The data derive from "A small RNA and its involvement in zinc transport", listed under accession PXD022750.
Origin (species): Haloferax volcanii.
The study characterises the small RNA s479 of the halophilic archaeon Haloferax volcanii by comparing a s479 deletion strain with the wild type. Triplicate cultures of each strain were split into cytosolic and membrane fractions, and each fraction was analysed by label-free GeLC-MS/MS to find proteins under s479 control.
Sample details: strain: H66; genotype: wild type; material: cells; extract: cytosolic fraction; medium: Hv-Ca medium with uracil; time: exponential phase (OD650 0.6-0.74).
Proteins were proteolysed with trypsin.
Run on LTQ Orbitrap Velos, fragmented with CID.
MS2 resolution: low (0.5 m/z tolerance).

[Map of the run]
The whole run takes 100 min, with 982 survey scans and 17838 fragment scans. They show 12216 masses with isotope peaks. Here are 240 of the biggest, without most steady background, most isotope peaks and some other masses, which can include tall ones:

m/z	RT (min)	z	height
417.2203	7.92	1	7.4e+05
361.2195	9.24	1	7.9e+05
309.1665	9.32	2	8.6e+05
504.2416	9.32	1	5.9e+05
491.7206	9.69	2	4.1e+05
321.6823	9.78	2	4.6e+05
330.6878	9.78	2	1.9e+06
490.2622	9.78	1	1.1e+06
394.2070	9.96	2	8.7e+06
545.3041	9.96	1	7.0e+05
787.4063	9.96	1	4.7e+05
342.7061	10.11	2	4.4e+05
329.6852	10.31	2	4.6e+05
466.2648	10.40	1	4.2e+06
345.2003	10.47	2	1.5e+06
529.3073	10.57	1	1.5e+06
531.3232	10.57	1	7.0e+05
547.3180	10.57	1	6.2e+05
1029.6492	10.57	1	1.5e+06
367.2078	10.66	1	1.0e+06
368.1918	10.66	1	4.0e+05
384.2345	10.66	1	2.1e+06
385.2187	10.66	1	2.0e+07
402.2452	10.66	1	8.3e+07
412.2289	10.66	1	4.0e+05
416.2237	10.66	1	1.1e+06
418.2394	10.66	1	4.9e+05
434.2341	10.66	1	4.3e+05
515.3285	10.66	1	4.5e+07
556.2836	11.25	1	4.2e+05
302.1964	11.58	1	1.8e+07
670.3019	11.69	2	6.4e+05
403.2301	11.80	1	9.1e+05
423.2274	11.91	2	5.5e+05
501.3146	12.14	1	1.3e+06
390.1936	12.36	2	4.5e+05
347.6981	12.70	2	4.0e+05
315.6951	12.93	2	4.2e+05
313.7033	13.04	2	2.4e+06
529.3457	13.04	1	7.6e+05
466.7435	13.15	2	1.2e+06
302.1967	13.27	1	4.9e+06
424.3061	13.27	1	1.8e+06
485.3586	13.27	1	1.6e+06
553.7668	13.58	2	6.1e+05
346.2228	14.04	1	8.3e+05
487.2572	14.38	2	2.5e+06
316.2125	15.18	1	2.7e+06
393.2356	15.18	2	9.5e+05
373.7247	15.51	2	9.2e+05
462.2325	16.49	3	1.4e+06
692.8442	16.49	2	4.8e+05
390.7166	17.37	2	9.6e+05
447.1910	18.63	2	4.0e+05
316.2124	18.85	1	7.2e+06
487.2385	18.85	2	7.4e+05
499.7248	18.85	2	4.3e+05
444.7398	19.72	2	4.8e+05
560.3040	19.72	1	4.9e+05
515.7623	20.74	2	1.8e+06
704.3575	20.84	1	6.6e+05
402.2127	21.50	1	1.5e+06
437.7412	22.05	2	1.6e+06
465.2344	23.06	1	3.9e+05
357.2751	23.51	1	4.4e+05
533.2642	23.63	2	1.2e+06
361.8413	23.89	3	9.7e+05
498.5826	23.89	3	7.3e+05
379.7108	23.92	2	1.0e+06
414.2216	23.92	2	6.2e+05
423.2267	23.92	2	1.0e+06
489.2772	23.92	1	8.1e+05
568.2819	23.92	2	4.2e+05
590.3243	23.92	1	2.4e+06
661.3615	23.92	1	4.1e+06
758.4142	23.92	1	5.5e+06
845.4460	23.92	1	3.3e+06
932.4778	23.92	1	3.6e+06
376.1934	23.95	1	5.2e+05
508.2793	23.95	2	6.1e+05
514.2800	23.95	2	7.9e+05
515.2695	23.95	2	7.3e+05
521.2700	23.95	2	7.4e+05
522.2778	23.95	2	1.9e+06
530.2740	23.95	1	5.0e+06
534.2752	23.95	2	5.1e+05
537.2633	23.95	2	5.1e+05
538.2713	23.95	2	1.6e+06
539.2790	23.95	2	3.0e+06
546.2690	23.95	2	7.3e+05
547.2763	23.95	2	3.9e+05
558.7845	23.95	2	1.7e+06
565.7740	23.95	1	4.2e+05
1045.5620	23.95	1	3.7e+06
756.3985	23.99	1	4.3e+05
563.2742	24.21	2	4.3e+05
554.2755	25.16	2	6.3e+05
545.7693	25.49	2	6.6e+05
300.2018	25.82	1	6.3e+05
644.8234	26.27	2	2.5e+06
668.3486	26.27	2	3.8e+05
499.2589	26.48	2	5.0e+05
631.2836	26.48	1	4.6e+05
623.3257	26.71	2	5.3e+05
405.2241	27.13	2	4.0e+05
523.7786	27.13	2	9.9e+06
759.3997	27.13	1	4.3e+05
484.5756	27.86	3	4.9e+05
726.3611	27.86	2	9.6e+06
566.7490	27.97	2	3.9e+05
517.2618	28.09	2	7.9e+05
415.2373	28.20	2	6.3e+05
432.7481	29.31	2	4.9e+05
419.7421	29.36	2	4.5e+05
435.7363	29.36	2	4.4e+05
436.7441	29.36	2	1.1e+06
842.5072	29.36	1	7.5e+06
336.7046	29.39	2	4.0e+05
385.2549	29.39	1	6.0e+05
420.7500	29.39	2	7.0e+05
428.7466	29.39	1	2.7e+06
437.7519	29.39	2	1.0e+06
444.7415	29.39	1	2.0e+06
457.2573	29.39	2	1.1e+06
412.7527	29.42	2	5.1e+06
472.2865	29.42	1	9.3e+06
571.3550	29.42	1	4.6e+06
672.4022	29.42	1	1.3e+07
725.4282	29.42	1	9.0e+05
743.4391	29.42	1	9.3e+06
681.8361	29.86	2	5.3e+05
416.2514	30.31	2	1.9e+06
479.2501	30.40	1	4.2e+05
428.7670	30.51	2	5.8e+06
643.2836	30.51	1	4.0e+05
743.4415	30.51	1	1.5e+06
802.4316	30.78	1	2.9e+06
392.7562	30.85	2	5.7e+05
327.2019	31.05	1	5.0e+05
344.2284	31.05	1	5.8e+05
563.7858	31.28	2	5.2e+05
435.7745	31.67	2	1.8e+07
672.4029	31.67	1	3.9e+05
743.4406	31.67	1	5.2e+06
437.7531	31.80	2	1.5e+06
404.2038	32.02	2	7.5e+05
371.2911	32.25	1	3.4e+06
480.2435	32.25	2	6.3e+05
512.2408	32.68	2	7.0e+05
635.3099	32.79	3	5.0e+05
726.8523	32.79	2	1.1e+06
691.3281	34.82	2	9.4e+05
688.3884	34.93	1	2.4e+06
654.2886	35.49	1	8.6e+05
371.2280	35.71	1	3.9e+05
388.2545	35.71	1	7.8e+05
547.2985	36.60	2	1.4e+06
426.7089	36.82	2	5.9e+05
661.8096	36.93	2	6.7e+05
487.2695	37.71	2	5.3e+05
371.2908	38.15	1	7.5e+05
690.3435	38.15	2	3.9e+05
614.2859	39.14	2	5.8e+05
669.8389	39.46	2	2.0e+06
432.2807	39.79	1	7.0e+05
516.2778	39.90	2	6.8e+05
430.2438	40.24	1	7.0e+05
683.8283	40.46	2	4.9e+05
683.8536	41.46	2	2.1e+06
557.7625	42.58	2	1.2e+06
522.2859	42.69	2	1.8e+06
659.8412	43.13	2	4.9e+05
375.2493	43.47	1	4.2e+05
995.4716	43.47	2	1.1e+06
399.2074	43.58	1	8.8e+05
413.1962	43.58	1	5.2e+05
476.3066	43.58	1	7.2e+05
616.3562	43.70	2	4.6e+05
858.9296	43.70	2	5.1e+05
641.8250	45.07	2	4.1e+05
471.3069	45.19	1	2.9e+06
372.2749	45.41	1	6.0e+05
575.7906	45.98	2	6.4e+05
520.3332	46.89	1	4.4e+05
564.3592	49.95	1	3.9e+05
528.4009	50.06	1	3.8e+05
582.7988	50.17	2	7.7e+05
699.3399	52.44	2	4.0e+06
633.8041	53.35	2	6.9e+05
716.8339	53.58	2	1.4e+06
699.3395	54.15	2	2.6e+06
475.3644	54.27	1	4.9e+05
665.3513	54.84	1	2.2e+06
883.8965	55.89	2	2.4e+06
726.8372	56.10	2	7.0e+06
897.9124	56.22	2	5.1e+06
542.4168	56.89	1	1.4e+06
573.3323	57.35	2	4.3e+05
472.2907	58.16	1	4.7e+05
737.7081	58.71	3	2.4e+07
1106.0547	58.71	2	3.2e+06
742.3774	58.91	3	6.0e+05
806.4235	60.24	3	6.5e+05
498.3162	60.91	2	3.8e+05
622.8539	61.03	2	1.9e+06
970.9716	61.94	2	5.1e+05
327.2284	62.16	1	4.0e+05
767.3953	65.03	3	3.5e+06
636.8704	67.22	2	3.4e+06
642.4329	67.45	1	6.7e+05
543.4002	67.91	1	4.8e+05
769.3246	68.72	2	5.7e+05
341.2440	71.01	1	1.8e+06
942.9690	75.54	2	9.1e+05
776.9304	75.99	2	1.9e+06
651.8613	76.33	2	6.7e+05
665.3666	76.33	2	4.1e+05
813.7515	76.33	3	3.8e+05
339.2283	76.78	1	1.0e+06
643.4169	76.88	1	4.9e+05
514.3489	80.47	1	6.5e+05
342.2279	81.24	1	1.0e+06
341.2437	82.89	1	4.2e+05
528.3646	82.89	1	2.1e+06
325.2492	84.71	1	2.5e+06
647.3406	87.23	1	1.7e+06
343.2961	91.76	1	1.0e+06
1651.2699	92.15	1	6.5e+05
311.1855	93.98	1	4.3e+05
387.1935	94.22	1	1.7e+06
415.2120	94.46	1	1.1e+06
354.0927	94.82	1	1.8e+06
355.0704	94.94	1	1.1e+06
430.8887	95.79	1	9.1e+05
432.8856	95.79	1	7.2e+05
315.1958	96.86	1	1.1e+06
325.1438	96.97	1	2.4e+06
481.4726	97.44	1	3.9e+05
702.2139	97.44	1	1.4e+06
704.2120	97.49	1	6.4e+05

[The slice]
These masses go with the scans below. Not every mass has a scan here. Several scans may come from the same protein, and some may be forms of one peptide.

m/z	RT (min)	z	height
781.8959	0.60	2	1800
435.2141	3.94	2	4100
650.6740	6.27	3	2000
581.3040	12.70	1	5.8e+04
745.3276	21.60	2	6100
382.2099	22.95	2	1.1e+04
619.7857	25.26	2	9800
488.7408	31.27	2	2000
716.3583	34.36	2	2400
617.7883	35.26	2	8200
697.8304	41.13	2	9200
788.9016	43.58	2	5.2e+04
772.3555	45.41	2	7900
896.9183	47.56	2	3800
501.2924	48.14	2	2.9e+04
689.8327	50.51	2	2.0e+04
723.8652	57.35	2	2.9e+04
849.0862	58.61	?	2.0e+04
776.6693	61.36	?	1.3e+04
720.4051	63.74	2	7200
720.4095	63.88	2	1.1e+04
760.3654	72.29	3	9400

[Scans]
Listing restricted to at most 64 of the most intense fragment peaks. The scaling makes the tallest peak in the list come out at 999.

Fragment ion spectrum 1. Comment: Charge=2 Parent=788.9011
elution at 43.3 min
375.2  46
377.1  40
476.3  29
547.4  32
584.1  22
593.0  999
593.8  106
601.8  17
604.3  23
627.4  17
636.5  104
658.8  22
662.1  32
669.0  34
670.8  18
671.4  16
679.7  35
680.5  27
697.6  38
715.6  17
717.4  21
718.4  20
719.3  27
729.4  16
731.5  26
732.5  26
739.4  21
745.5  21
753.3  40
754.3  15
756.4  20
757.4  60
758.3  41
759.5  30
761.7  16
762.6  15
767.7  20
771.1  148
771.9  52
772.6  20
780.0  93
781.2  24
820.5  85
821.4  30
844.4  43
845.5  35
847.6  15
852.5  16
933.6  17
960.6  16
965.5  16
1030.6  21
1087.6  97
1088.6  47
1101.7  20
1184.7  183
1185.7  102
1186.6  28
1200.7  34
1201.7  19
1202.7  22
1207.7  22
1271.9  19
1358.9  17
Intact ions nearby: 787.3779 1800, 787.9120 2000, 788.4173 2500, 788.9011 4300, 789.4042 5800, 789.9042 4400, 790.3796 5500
Matches:
1) AFSSPPGLTTAAVSDR (99%)
Marked peaks:
375.2  b4-H2O
377.1  y3
476.3  y4
547.4  y5
593.0  y12 2+
636.5  y13 2+
719.3  y7
739.4  b8-H2O
757.4  b8
780.0  precursor-H2O 2+
820.5  y8
821.4  y8 13C
1030.6  b11
1087.6  y11
1088.6  y11 13C
1101.7  b12
1184.7  y12
1185.7  y12 13C
1200.7  b13
1201.7  b13 13C

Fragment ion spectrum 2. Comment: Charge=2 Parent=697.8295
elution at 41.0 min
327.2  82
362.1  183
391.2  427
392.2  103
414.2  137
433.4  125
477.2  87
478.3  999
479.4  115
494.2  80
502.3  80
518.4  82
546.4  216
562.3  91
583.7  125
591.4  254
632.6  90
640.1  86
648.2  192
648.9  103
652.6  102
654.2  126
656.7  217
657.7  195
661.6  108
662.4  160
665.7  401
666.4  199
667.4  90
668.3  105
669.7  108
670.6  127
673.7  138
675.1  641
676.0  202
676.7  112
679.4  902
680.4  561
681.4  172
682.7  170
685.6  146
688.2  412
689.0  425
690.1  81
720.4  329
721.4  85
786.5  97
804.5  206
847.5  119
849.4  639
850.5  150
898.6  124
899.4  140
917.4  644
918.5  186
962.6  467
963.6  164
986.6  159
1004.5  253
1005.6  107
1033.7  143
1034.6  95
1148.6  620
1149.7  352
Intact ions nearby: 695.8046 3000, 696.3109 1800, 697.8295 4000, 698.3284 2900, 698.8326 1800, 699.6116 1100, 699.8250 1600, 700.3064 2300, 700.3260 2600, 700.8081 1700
Matches:
1) VM(ox)DALEEISPM(ox)K (99%)
Marked peaks:
362.1  b3
391.2  y3
392.2  y3 13C
478.3  y4
479.4  y4 13C
546.4  b5
591.4  y5
689.0  precursor-H2O 2+
720.4  y6
721.4  y6 13C
804.5  b7
849.4  y7
850.5  y7 13C
899.4  b8-H2O
917.4  b8
918.5  b8 13C
962.6  y8
963.6  y8 13C
1004.5  b9
1005.6  b9 13C
1033.7  y9
1034.6  y9 13C
1148.6  y10
1149.7  y10 13C

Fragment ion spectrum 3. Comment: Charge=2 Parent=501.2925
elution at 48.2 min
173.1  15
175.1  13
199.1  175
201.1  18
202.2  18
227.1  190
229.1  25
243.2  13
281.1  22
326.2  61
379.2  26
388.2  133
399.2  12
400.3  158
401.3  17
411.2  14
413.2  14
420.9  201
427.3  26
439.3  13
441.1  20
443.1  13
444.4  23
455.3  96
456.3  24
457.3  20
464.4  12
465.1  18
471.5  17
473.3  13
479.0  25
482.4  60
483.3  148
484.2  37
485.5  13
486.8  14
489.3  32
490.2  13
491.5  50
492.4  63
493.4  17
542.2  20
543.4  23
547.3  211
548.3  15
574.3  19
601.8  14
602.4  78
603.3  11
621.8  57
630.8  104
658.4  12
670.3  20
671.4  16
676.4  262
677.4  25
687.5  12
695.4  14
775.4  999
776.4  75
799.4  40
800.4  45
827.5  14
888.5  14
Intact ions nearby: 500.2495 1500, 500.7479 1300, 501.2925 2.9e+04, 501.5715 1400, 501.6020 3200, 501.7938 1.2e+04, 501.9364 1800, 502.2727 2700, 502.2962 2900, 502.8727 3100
Matches:
1) LIVEFPQR (99%)
Marked peaks:
199.1  a2
227.1  b2
326.2  b3
388.2  y6 2+
400.3  y3
401.3  y3 13C
427.3  a4
455.3  b4
456.3  b4 13C
492.4  precursor-H2O 2+
547.3  y4
548.3  y4 13C
602.4  b5
603.3  b5 13C
676.4  y5
677.4  y5 13C
775.4  y6
776.4  y6 13C

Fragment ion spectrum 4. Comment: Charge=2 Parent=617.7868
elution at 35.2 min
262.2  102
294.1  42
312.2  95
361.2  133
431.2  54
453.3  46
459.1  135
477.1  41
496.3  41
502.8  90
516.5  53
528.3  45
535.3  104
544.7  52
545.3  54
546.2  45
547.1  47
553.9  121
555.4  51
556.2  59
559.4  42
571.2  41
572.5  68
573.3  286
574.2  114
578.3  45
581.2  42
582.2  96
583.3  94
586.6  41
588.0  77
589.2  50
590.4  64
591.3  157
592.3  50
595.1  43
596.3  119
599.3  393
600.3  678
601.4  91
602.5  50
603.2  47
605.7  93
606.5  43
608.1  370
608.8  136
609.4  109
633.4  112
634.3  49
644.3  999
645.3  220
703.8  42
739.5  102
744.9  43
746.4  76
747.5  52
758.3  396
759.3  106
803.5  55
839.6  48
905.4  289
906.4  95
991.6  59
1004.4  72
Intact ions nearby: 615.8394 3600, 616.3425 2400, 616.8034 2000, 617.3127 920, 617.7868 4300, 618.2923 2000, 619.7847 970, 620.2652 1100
Matches:
1) ETVFNPDAADR (99%)
Marked peaks:
312.2  b3-H2O
361.2  y3
453.3  y8 2+
459.1  b4-H2O
502.8  y9 2+
573.3  b5-H2O
574.2  b5-H2O 13C
591.3  b5
592.3  b5 13C
608.8  precursor-H2O 2+
644.3  y6
645.3  y6 13C
758.3  y7
759.3  y7 13C
803.5  b7
905.4  y8
906.4  y8 13C
1004.4  y9

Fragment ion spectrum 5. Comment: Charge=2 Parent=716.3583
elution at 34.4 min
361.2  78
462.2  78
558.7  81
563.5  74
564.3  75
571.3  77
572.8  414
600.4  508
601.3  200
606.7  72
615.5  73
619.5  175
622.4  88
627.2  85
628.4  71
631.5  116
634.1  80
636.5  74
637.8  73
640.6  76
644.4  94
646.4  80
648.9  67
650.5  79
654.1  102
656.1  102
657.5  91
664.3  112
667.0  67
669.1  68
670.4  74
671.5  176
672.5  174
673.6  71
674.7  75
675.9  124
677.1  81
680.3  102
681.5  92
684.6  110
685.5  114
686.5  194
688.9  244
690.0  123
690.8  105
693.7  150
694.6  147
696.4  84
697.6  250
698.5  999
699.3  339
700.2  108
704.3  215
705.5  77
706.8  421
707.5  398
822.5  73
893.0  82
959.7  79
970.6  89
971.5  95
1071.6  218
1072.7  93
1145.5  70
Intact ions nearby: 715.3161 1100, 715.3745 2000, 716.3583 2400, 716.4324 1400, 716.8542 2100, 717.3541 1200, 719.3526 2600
Matches: unidentified

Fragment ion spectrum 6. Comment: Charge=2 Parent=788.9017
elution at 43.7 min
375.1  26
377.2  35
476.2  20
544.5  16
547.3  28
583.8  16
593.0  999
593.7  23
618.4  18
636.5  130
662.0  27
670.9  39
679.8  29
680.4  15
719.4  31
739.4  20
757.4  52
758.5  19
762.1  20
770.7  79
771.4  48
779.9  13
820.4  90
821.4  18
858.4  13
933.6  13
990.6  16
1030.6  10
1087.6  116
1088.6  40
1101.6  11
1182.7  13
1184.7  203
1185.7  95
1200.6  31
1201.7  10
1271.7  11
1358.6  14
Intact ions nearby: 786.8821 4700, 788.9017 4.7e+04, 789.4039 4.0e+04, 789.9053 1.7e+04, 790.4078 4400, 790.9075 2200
The same precursor as scan 1 and at about the same time. The peaks in common include scan 1's y4, y5, y7, y8, y11, y12, y12 2+ and y13 2+.
Matches:
1) AFSSPPGLTTAAVSDR (99%)
Marked peaks:
375.1  b4-H2O
377.2  y3
476.2  y4
547.3  y5
593.0  y12 2+
636.5  y13 2+
670.9  y14-H2O 2+
679.8  y14 2+
719.4  y7
739.4  b8-H2O
757.4  b8
758.5  b8 13C
820.4  y8
821.4  y8 13C
858.4  b9
1087.6  y11
1088.6  y11 13C
1101.6  b12
1182.7  b13-H2O
1184.7  y12
1185.7  y12 13C
1200.6  b13
1201.7  b13 13C

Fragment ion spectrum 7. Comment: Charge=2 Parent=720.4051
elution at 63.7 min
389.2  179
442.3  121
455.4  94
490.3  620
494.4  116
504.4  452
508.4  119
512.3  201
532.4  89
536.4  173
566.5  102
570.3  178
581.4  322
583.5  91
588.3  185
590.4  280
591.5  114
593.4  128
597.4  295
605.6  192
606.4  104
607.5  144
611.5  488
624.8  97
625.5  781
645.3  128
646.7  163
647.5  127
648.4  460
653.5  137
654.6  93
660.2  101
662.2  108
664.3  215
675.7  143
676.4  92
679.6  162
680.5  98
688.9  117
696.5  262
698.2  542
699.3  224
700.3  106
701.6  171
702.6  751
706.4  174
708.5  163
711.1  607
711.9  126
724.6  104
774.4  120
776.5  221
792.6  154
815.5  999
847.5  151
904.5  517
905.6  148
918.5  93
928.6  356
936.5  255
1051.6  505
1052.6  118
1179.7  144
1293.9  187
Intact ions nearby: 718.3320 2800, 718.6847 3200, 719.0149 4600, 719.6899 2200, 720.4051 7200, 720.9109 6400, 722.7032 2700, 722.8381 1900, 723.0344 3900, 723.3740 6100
Matches:
1) GIVELLVPESQQK (90%)
Marked peaks:
490.3  y4
494.4  b5-H2O
512.3  b5
607.5  b6-H2O
625.5  b6
696.5  a7
711.1  precursor-H2O 2+
724.6  b7
815.5  y7
928.6  y8
1293.9  b12

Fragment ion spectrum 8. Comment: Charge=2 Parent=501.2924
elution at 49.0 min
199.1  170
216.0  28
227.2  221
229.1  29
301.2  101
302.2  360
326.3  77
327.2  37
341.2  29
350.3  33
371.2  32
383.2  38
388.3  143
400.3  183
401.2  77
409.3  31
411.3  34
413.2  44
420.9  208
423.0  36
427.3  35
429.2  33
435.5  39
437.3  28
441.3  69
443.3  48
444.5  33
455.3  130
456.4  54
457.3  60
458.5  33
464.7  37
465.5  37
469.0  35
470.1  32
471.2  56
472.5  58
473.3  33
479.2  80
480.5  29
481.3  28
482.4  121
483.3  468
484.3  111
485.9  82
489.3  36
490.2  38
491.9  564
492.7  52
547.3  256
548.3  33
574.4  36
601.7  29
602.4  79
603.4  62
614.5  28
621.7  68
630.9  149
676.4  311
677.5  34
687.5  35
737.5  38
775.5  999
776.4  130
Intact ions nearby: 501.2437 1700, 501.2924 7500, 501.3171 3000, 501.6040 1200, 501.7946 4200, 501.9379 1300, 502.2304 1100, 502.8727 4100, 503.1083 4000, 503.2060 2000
The same precursor as scan 3. Shared peaks include that scan's b3, b4, b5, y3, y4, y5, y6 and y6 2+.
Matches:
1) LIVEFPQR (99%)
Marked peaks:
199.1  a2
227.2  b2
326.3  b3
383.2  y3-NH3
388.3  y6 2+
400.3  y3
437.3  b4-H2O
455.3  b4
456.4  b4 13C
491.9  precursor-H2O 2+
547.3  y4
548.3  y4 13C
574.4  a5
602.4  b5
676.4  y5
677.5  y5 13C
775.5  y6
776.4  y6 13C

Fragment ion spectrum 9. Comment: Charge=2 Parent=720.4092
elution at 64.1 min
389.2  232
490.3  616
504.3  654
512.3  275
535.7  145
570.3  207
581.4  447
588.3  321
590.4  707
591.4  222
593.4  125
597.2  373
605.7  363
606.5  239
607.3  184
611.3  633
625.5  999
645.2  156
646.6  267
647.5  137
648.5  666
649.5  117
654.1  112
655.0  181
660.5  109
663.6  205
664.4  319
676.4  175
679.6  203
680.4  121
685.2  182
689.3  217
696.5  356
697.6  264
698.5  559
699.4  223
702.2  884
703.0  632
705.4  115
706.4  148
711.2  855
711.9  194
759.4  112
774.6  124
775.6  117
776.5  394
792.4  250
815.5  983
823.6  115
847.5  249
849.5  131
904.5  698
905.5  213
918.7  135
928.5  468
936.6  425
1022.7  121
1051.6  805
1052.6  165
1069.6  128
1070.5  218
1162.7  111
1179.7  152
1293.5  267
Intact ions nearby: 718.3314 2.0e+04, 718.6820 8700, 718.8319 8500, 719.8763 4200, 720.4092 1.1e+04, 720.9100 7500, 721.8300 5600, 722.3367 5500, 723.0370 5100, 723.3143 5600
The same precursor as scan 7 and at about the same time. Shared peaks include scan 7's b5, b6, y4, y7 and y8.
Matches:
1) GIVELLVPESQQK (90%)
Marked peaks:
490.3  y4
512.3  b5
625.5  b6
706.4  b7-H2O
711.2  precursor-H2O 2+
815.5  y7
928.5  y8

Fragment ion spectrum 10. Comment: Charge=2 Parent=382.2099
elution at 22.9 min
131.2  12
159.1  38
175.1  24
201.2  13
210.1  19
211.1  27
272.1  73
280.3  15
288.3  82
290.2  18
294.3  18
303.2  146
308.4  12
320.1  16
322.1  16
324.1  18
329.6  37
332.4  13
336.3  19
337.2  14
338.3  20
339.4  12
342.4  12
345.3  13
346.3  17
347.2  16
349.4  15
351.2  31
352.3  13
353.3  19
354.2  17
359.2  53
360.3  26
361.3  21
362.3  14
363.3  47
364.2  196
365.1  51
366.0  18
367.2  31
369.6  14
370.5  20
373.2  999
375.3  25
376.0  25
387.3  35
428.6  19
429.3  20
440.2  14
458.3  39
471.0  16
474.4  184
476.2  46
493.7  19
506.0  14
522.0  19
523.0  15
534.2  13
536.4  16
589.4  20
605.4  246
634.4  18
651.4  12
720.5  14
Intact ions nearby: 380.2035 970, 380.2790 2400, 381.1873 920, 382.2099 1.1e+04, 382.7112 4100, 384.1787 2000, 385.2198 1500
Matches:
1) GTMSVIR (99%)
Marked peaks:
159.1  b2
175.1  y1
272.1  b3-H2O
288.3  y2
303.2  y5 2+
359.2  b4-H2O
373.2  precursor-H2O 2+
387.3  y3
458.3  b5-H2O
474.4  y4
476.2  b5
605.4  y5

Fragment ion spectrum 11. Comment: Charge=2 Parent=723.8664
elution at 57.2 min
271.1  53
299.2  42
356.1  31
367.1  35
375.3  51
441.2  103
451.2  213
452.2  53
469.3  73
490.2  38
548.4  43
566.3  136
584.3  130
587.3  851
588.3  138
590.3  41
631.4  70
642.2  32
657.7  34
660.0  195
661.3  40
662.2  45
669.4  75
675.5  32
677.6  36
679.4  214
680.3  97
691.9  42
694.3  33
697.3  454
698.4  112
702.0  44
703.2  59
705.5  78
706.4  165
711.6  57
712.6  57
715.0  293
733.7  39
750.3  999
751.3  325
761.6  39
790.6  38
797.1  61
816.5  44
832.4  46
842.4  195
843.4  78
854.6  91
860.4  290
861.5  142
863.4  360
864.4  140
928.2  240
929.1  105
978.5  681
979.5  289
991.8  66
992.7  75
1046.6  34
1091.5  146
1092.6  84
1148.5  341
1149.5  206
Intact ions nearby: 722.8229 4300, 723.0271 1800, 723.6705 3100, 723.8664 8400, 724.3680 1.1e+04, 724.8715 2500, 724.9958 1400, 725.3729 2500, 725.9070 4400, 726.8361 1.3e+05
Matches:
1) GAGLGLDIYPDAER (99%)
Marked peaks:
271.1  a4
299.2  b4
356.1  b5
375.3  y3
441.2  a6
451.2  b6-H2O
469.3  b6
490.2  y4
566.3  b7-H2O
584.3  b7
587.3  y5
588.3  y5 13C
631.4  y11 2+
660.0  y12 2+
669.4  a8
679.4  b8-H2O
680.3  b8-H2O 13C
697.3  b8
698.4  b8 13C
715.0  precursor-H2O 2+
750.3  y6
751.3  y6 13C
842.4  b9-H2O
843.4  b9-H2O 13C
860.4  b9
861.5  b9 13C
863.4  y7
864.4  y7 13C
978.5  y8
979.5  y8 13C
1091.5  y9
1092.6  y9 13C
1148.5  y10
1149.5  y10 13C

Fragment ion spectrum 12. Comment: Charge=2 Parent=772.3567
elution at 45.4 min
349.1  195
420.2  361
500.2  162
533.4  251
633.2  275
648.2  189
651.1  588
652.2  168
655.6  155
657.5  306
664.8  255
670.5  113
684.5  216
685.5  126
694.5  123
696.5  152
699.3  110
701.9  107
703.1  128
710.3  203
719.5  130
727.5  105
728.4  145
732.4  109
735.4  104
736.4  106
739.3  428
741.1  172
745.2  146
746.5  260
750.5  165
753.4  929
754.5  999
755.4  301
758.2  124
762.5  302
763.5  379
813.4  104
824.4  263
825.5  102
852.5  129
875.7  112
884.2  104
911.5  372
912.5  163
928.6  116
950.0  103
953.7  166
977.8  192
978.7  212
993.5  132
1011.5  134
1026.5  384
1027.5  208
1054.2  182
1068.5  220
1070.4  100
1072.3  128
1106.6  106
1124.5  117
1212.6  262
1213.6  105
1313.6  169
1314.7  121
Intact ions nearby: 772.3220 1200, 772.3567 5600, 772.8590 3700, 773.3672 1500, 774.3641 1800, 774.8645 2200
Matches:
1) TETWDSAGYIASSR (99%)
Marked peaks:
349.1  y3
420.2  y4
500.2  b4-H2O
533.4  y5
633.2  b5
657.5  y12 2+
696.5  y6
735.4  y7-H2O
753.4  y7
763.5  precursor-H2O 2+
824.4  y8
825.5  y8 13C
911.5  y9
912.5  y9 13C
1011.5  b9
1026.5  y10
1027.5  y10 13C
1124.5  b10
1212.6  y11
1213.6  y11 13C
1313.6  y12
1314.7  y12 13C

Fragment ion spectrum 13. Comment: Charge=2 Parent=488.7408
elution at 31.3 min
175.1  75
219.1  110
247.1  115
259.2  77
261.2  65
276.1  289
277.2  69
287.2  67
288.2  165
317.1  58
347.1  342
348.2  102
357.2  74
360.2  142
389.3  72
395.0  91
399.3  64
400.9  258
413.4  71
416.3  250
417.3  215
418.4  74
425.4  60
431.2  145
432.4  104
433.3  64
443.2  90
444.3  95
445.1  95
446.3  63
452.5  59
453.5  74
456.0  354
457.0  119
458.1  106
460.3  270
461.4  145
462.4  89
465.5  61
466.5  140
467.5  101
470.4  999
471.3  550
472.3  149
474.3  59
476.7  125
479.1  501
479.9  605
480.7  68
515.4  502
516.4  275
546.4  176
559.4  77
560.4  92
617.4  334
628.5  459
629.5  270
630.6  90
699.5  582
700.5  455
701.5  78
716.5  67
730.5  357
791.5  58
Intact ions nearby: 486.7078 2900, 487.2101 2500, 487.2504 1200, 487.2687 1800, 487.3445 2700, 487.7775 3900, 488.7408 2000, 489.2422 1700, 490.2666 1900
Matches:
1) DMLAEGVNK (99%)
Marked peaks:
219.1  a2
247.1  b2
261.2  y2
360.2  b3 or y3
399.3  y4-H2O
417.3  y4
418.4  y4 13C
431.2  b4
479.9  precursor-H2O 2+
546.4  y5
560.4  b5
617.4  y6
716.5  b7
730.5  y7

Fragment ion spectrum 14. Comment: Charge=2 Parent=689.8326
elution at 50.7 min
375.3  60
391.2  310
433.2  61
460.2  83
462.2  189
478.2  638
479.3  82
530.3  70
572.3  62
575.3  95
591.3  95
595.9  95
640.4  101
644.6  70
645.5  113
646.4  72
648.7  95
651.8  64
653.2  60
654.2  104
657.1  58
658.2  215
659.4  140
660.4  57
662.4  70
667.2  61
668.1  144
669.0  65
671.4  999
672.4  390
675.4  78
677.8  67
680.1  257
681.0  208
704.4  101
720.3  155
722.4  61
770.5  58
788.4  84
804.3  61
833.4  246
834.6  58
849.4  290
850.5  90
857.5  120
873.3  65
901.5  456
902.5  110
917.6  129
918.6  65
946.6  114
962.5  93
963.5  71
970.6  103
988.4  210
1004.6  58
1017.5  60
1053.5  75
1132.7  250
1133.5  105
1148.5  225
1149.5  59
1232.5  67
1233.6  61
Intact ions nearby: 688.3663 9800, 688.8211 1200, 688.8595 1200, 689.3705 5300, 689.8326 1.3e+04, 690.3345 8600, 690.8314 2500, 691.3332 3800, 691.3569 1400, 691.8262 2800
Against scan 2, this peptide measures about 15.99 Da lighter. The peaks in common include scan 2's y3, y4, y5, y6, y7, y8 and y10. Moved by the same mass: that scan's b5 to 530.3, b7 to 788.4, b8 to 901.5, b9 to 988.4.
Matches:
1) VMDALEEISPM(ox)K (95%)
Marked peaks:
391.2  y3
460.2  y4-H2O
478.2  y4
479.3  y4 13C
530.3  b5
591.3  y5
640.4  y11 2+
720.3  y6
788.4  b7
849.4  y7
850.5  y7 13C
901.5  b8
902.5  b8 13C
962.5  y8
963.5  y8 13C
988.4  b9
1148.5  y10
1149.5  y10 13C
1232.5  b11
1233.6  b11 13C

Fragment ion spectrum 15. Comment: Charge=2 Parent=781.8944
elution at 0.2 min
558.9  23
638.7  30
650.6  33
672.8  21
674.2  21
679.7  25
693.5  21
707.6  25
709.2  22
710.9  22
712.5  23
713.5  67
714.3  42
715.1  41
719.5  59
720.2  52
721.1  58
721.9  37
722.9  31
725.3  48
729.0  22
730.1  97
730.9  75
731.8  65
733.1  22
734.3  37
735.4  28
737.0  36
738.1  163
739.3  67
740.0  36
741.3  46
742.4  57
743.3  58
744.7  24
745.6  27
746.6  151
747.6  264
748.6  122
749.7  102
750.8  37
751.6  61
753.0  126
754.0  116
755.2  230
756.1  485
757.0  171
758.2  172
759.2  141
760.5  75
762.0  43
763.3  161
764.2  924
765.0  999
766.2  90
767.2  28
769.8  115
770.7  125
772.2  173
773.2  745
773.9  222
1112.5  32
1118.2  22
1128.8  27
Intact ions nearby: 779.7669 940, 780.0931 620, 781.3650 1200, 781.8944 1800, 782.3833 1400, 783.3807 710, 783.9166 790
Matches: no peptide assigned

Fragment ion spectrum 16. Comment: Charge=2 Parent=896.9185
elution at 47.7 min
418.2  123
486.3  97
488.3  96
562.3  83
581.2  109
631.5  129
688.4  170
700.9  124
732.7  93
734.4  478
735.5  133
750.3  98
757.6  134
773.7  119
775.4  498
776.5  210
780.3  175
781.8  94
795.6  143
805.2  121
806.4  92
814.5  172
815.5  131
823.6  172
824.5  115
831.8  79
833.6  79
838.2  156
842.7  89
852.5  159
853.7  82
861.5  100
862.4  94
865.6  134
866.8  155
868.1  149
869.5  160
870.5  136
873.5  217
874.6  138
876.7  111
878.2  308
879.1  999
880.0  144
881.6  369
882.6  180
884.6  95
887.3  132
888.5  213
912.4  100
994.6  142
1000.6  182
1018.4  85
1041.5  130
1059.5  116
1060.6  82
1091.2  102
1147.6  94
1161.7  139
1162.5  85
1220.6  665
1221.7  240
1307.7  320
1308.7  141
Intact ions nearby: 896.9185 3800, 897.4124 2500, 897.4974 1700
Matches:
1) IAN(deam)GESPELFGDGTQTR (85%)
2) something unlisted (15%)
Marked peaks:
486.3  b5
488.3  y4-NH3
562.3  y5
734.4  y7
735.5  y7 13C
881.6  y8
882.6  y8 13C
994.6  y9
1041.5  b10-H2O
1059.5  b10
1060.6  b10 13C
1220.6  y11
1221.7  y11 13C
1307.7  y12
1308.7  y12 13C

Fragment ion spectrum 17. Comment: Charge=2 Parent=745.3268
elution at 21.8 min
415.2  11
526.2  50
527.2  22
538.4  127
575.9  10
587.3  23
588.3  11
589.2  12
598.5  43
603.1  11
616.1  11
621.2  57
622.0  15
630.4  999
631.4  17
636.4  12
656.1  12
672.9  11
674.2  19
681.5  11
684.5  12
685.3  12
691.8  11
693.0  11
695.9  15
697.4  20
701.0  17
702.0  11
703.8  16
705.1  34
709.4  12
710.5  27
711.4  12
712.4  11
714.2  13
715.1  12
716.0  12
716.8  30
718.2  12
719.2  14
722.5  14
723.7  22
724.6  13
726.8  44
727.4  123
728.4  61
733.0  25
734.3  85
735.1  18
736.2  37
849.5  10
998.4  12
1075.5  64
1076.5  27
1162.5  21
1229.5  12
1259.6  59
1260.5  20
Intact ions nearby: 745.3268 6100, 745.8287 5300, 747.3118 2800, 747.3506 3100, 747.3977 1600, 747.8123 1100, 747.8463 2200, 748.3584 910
Matches:
1) TEPSPEDM(ox)PVESR (99%)
Marked peaks:
538.4  y9 2+
587.3  y5
588.3  y5 13C
621.2  y11-H2O 2+
630.4  y11 2+
734.3  y6
735.1  y6 13C
1075.5  y9
1076.5  y9 13C
1162.5  y10
1259.6  y11
1260.5  y11 13C

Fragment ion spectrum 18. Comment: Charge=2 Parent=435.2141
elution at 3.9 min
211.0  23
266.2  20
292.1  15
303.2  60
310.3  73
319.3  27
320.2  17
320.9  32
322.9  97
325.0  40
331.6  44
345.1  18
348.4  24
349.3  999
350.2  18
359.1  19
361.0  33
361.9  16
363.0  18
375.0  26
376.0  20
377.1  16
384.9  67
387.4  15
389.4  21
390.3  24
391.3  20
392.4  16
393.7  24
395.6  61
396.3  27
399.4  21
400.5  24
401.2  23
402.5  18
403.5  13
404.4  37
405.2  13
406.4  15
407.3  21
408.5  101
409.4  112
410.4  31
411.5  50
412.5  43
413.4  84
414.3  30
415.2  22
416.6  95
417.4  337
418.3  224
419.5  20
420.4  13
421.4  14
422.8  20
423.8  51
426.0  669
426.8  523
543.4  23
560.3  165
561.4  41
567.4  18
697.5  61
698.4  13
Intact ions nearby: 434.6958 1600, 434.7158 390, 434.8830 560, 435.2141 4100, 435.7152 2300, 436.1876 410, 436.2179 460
Matches:
1) TAHQEGAR (98%)
Marked peaks:
303.2  y3
310.3  b3
349.3  y6 2+
426.0  precursor-H2O 2+
560.3  y5
561.4  y5 13C
697.5  y6
698.4  y6 13C

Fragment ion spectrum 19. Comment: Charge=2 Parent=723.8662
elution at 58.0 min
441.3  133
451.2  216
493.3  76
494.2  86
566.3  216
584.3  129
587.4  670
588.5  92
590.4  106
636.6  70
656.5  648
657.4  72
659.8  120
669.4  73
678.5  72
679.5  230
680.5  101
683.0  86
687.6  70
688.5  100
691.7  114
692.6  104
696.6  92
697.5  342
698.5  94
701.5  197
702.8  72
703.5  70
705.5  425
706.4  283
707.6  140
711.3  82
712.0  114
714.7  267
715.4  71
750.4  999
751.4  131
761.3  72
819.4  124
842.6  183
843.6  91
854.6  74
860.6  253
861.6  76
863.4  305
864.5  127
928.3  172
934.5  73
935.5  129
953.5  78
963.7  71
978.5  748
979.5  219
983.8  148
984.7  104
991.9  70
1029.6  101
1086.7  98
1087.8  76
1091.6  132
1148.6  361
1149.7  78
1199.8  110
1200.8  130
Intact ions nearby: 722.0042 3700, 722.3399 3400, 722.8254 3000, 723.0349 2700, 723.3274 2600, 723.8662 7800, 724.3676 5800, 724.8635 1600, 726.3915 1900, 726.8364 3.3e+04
Same precursor as scan 11. The peaks in common include that scan's b8, b9, y5, y6, y7, y8, y9 and y10.
Matches:
1) GAGLGLDIYPDAER (99%)
Marked peaks:
441.3  a6
566.3  b7-H2O
584.3  b7
587.4  y5
588.5  y5 13C
669.4  a8
679.5  b8-H2O
680.5  b8-H2O 13C
697.5  b8
698.5  b8 13C
750.4  y6
751.4  y6 13C
842.6  b9-H2O
843.6  b9-H2O 13C
860.6  b9
861.6  b9 13C
863.4  y7
864.5  y7 13C
978.5  y8
979.5  y8 13C
1091.6  y9
1148.6  y10
1149.7  y10 13C

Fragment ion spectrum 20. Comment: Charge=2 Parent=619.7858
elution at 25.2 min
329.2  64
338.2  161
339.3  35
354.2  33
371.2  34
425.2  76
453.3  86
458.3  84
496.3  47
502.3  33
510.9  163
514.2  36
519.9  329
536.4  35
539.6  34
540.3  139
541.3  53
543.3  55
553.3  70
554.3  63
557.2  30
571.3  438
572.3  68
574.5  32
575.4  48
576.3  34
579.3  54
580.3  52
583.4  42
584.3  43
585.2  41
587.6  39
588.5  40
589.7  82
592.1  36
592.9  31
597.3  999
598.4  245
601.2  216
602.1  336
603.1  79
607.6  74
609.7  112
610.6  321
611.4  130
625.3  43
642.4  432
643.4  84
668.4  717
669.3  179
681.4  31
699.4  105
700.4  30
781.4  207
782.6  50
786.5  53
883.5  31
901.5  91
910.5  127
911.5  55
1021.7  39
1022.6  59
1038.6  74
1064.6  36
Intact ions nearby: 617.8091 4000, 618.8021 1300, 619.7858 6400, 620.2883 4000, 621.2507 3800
Matches:
1) AEQELAGSDYR (99%)
Marked peaks:
329.2  b3
338.2  y2
453.3  y3
458.3  b4
510.9  y9-H2O 2+
519.9  y9 2+
540.3  y4
541.3  y4 13C
543.3  a5
553.3  b5-H2O
571.3  b5
572.3  b5 13C
579.3  y5-H2O
584.3  y10 2+
597.3  y5
598.4  y5 13C
610.6  precursor-H2O 2+
625.3  b6-NH3
642.4  b6
643.4  b6 13C
668.4  y6
669.3  y6 13C
681.4  b7-H2O
699.4  b7
700.4  b7 13C
781.4  y7
782.6  y7 13C
786.5  b8
901.5  b9
910.5  y8
911.5  y8 13C
1038.6  y9
1064.6  b10

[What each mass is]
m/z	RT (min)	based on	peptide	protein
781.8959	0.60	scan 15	no label	-
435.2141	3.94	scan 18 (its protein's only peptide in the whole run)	TAHQEGAR	Alpha/beta hydrolase (A0A8T5D485) (rests on one peptide)
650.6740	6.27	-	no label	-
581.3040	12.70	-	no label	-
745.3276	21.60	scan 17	TEPSPEDM(ox)PVESR	NAD-dependent epimerase/dehydratase family protein (A0A8T5C4A5)
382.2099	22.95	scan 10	GTMSVIR	phnE
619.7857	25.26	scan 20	AEQELAGSDYR	Domain of unknown function domain-containing protein (A0A558GBF8)
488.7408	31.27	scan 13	DMLAEGVNK	Domain of unknown function domain-containing protein (A0A558GBF8)
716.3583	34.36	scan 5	no label	-
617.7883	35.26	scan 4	ETVFNPDAADR	Domain of unknown function domain-containing protein (A0A558GBF8)
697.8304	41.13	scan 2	VM(ox)DALEEISPM(ox)K	Alanine--glyoxylate aminotransferase family protein (A0A8T5C449)
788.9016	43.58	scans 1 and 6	AFSSPPGLTTAAVSDR	Alanine--glyoxylate aminotransferase family protein (A0A8T5C449)
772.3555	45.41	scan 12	TETWDSAGYIASSR	Winged helix-turn-helix transcriptional regulator (A0A8T5C7D1)
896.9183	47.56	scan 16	IAN(deam)GESPELFGDGTQTR	NAD-dependent epimerase/dehydratase family protein (A0A8T5C4A5)
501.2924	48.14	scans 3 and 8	LIVEFPQR	phnE
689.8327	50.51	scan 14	VMDALEEISPM(ox)K	Alanine--glyoxylate aminotransferase family protein (A0A8T5C449)
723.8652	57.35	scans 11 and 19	GAGLGLDIYPDAER	Alanine--glyoxylate aminotransferase family protein (A0A8T5C449)
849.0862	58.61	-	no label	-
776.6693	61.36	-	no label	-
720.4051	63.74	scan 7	GIVELLVPESQQK	Winged helix-turn-helix transcriptional regulator (A0A8T5C7D1)
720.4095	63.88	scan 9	GIVELLVPESQQK	Winged helix-turn-helix transcriptional regulator (A0A8T5C7D1)
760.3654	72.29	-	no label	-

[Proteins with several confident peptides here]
- Scans 1, 2, 6, 11, 14 and 19: 3 peptides of Alanine--glyoxylate aminotransferase family protein (JK351_16705, A0A8T5C449). These scans cover residues 185-200, 269-282 and 340-351 of its 351 residues.
- Scans 3, 8 and 10: 2 peptides of Phosphonate ABC transporter, permease protein PhnE (phnE, A0A6C0UNJ0). These scans cover residues 146-152 and 307-314 of its 321 residues.
- Scans 4, 13 and 20: 3 peptides of Domain of unknown function domain-containing protein (FQA18_08270, A0A558GBF8). These scans cover residues 76-86 and 113-132 of its 217 residues.
- Scans 7, 9 and 12: 2 peptides of Winged helix-turn-helix transcriptional regulator (JK351_01500, A0A8T5C7D1). These scans cover residues 2-15 and 57-69 of its 225 residues.
- Scans 16 and 17: 2 peptides of NAD-dependent epimerase/dehydratase family protein (JK351_11940, A0A8T5C4A5). These scans cover residues 122-134 and 192-208 of its 306 residues.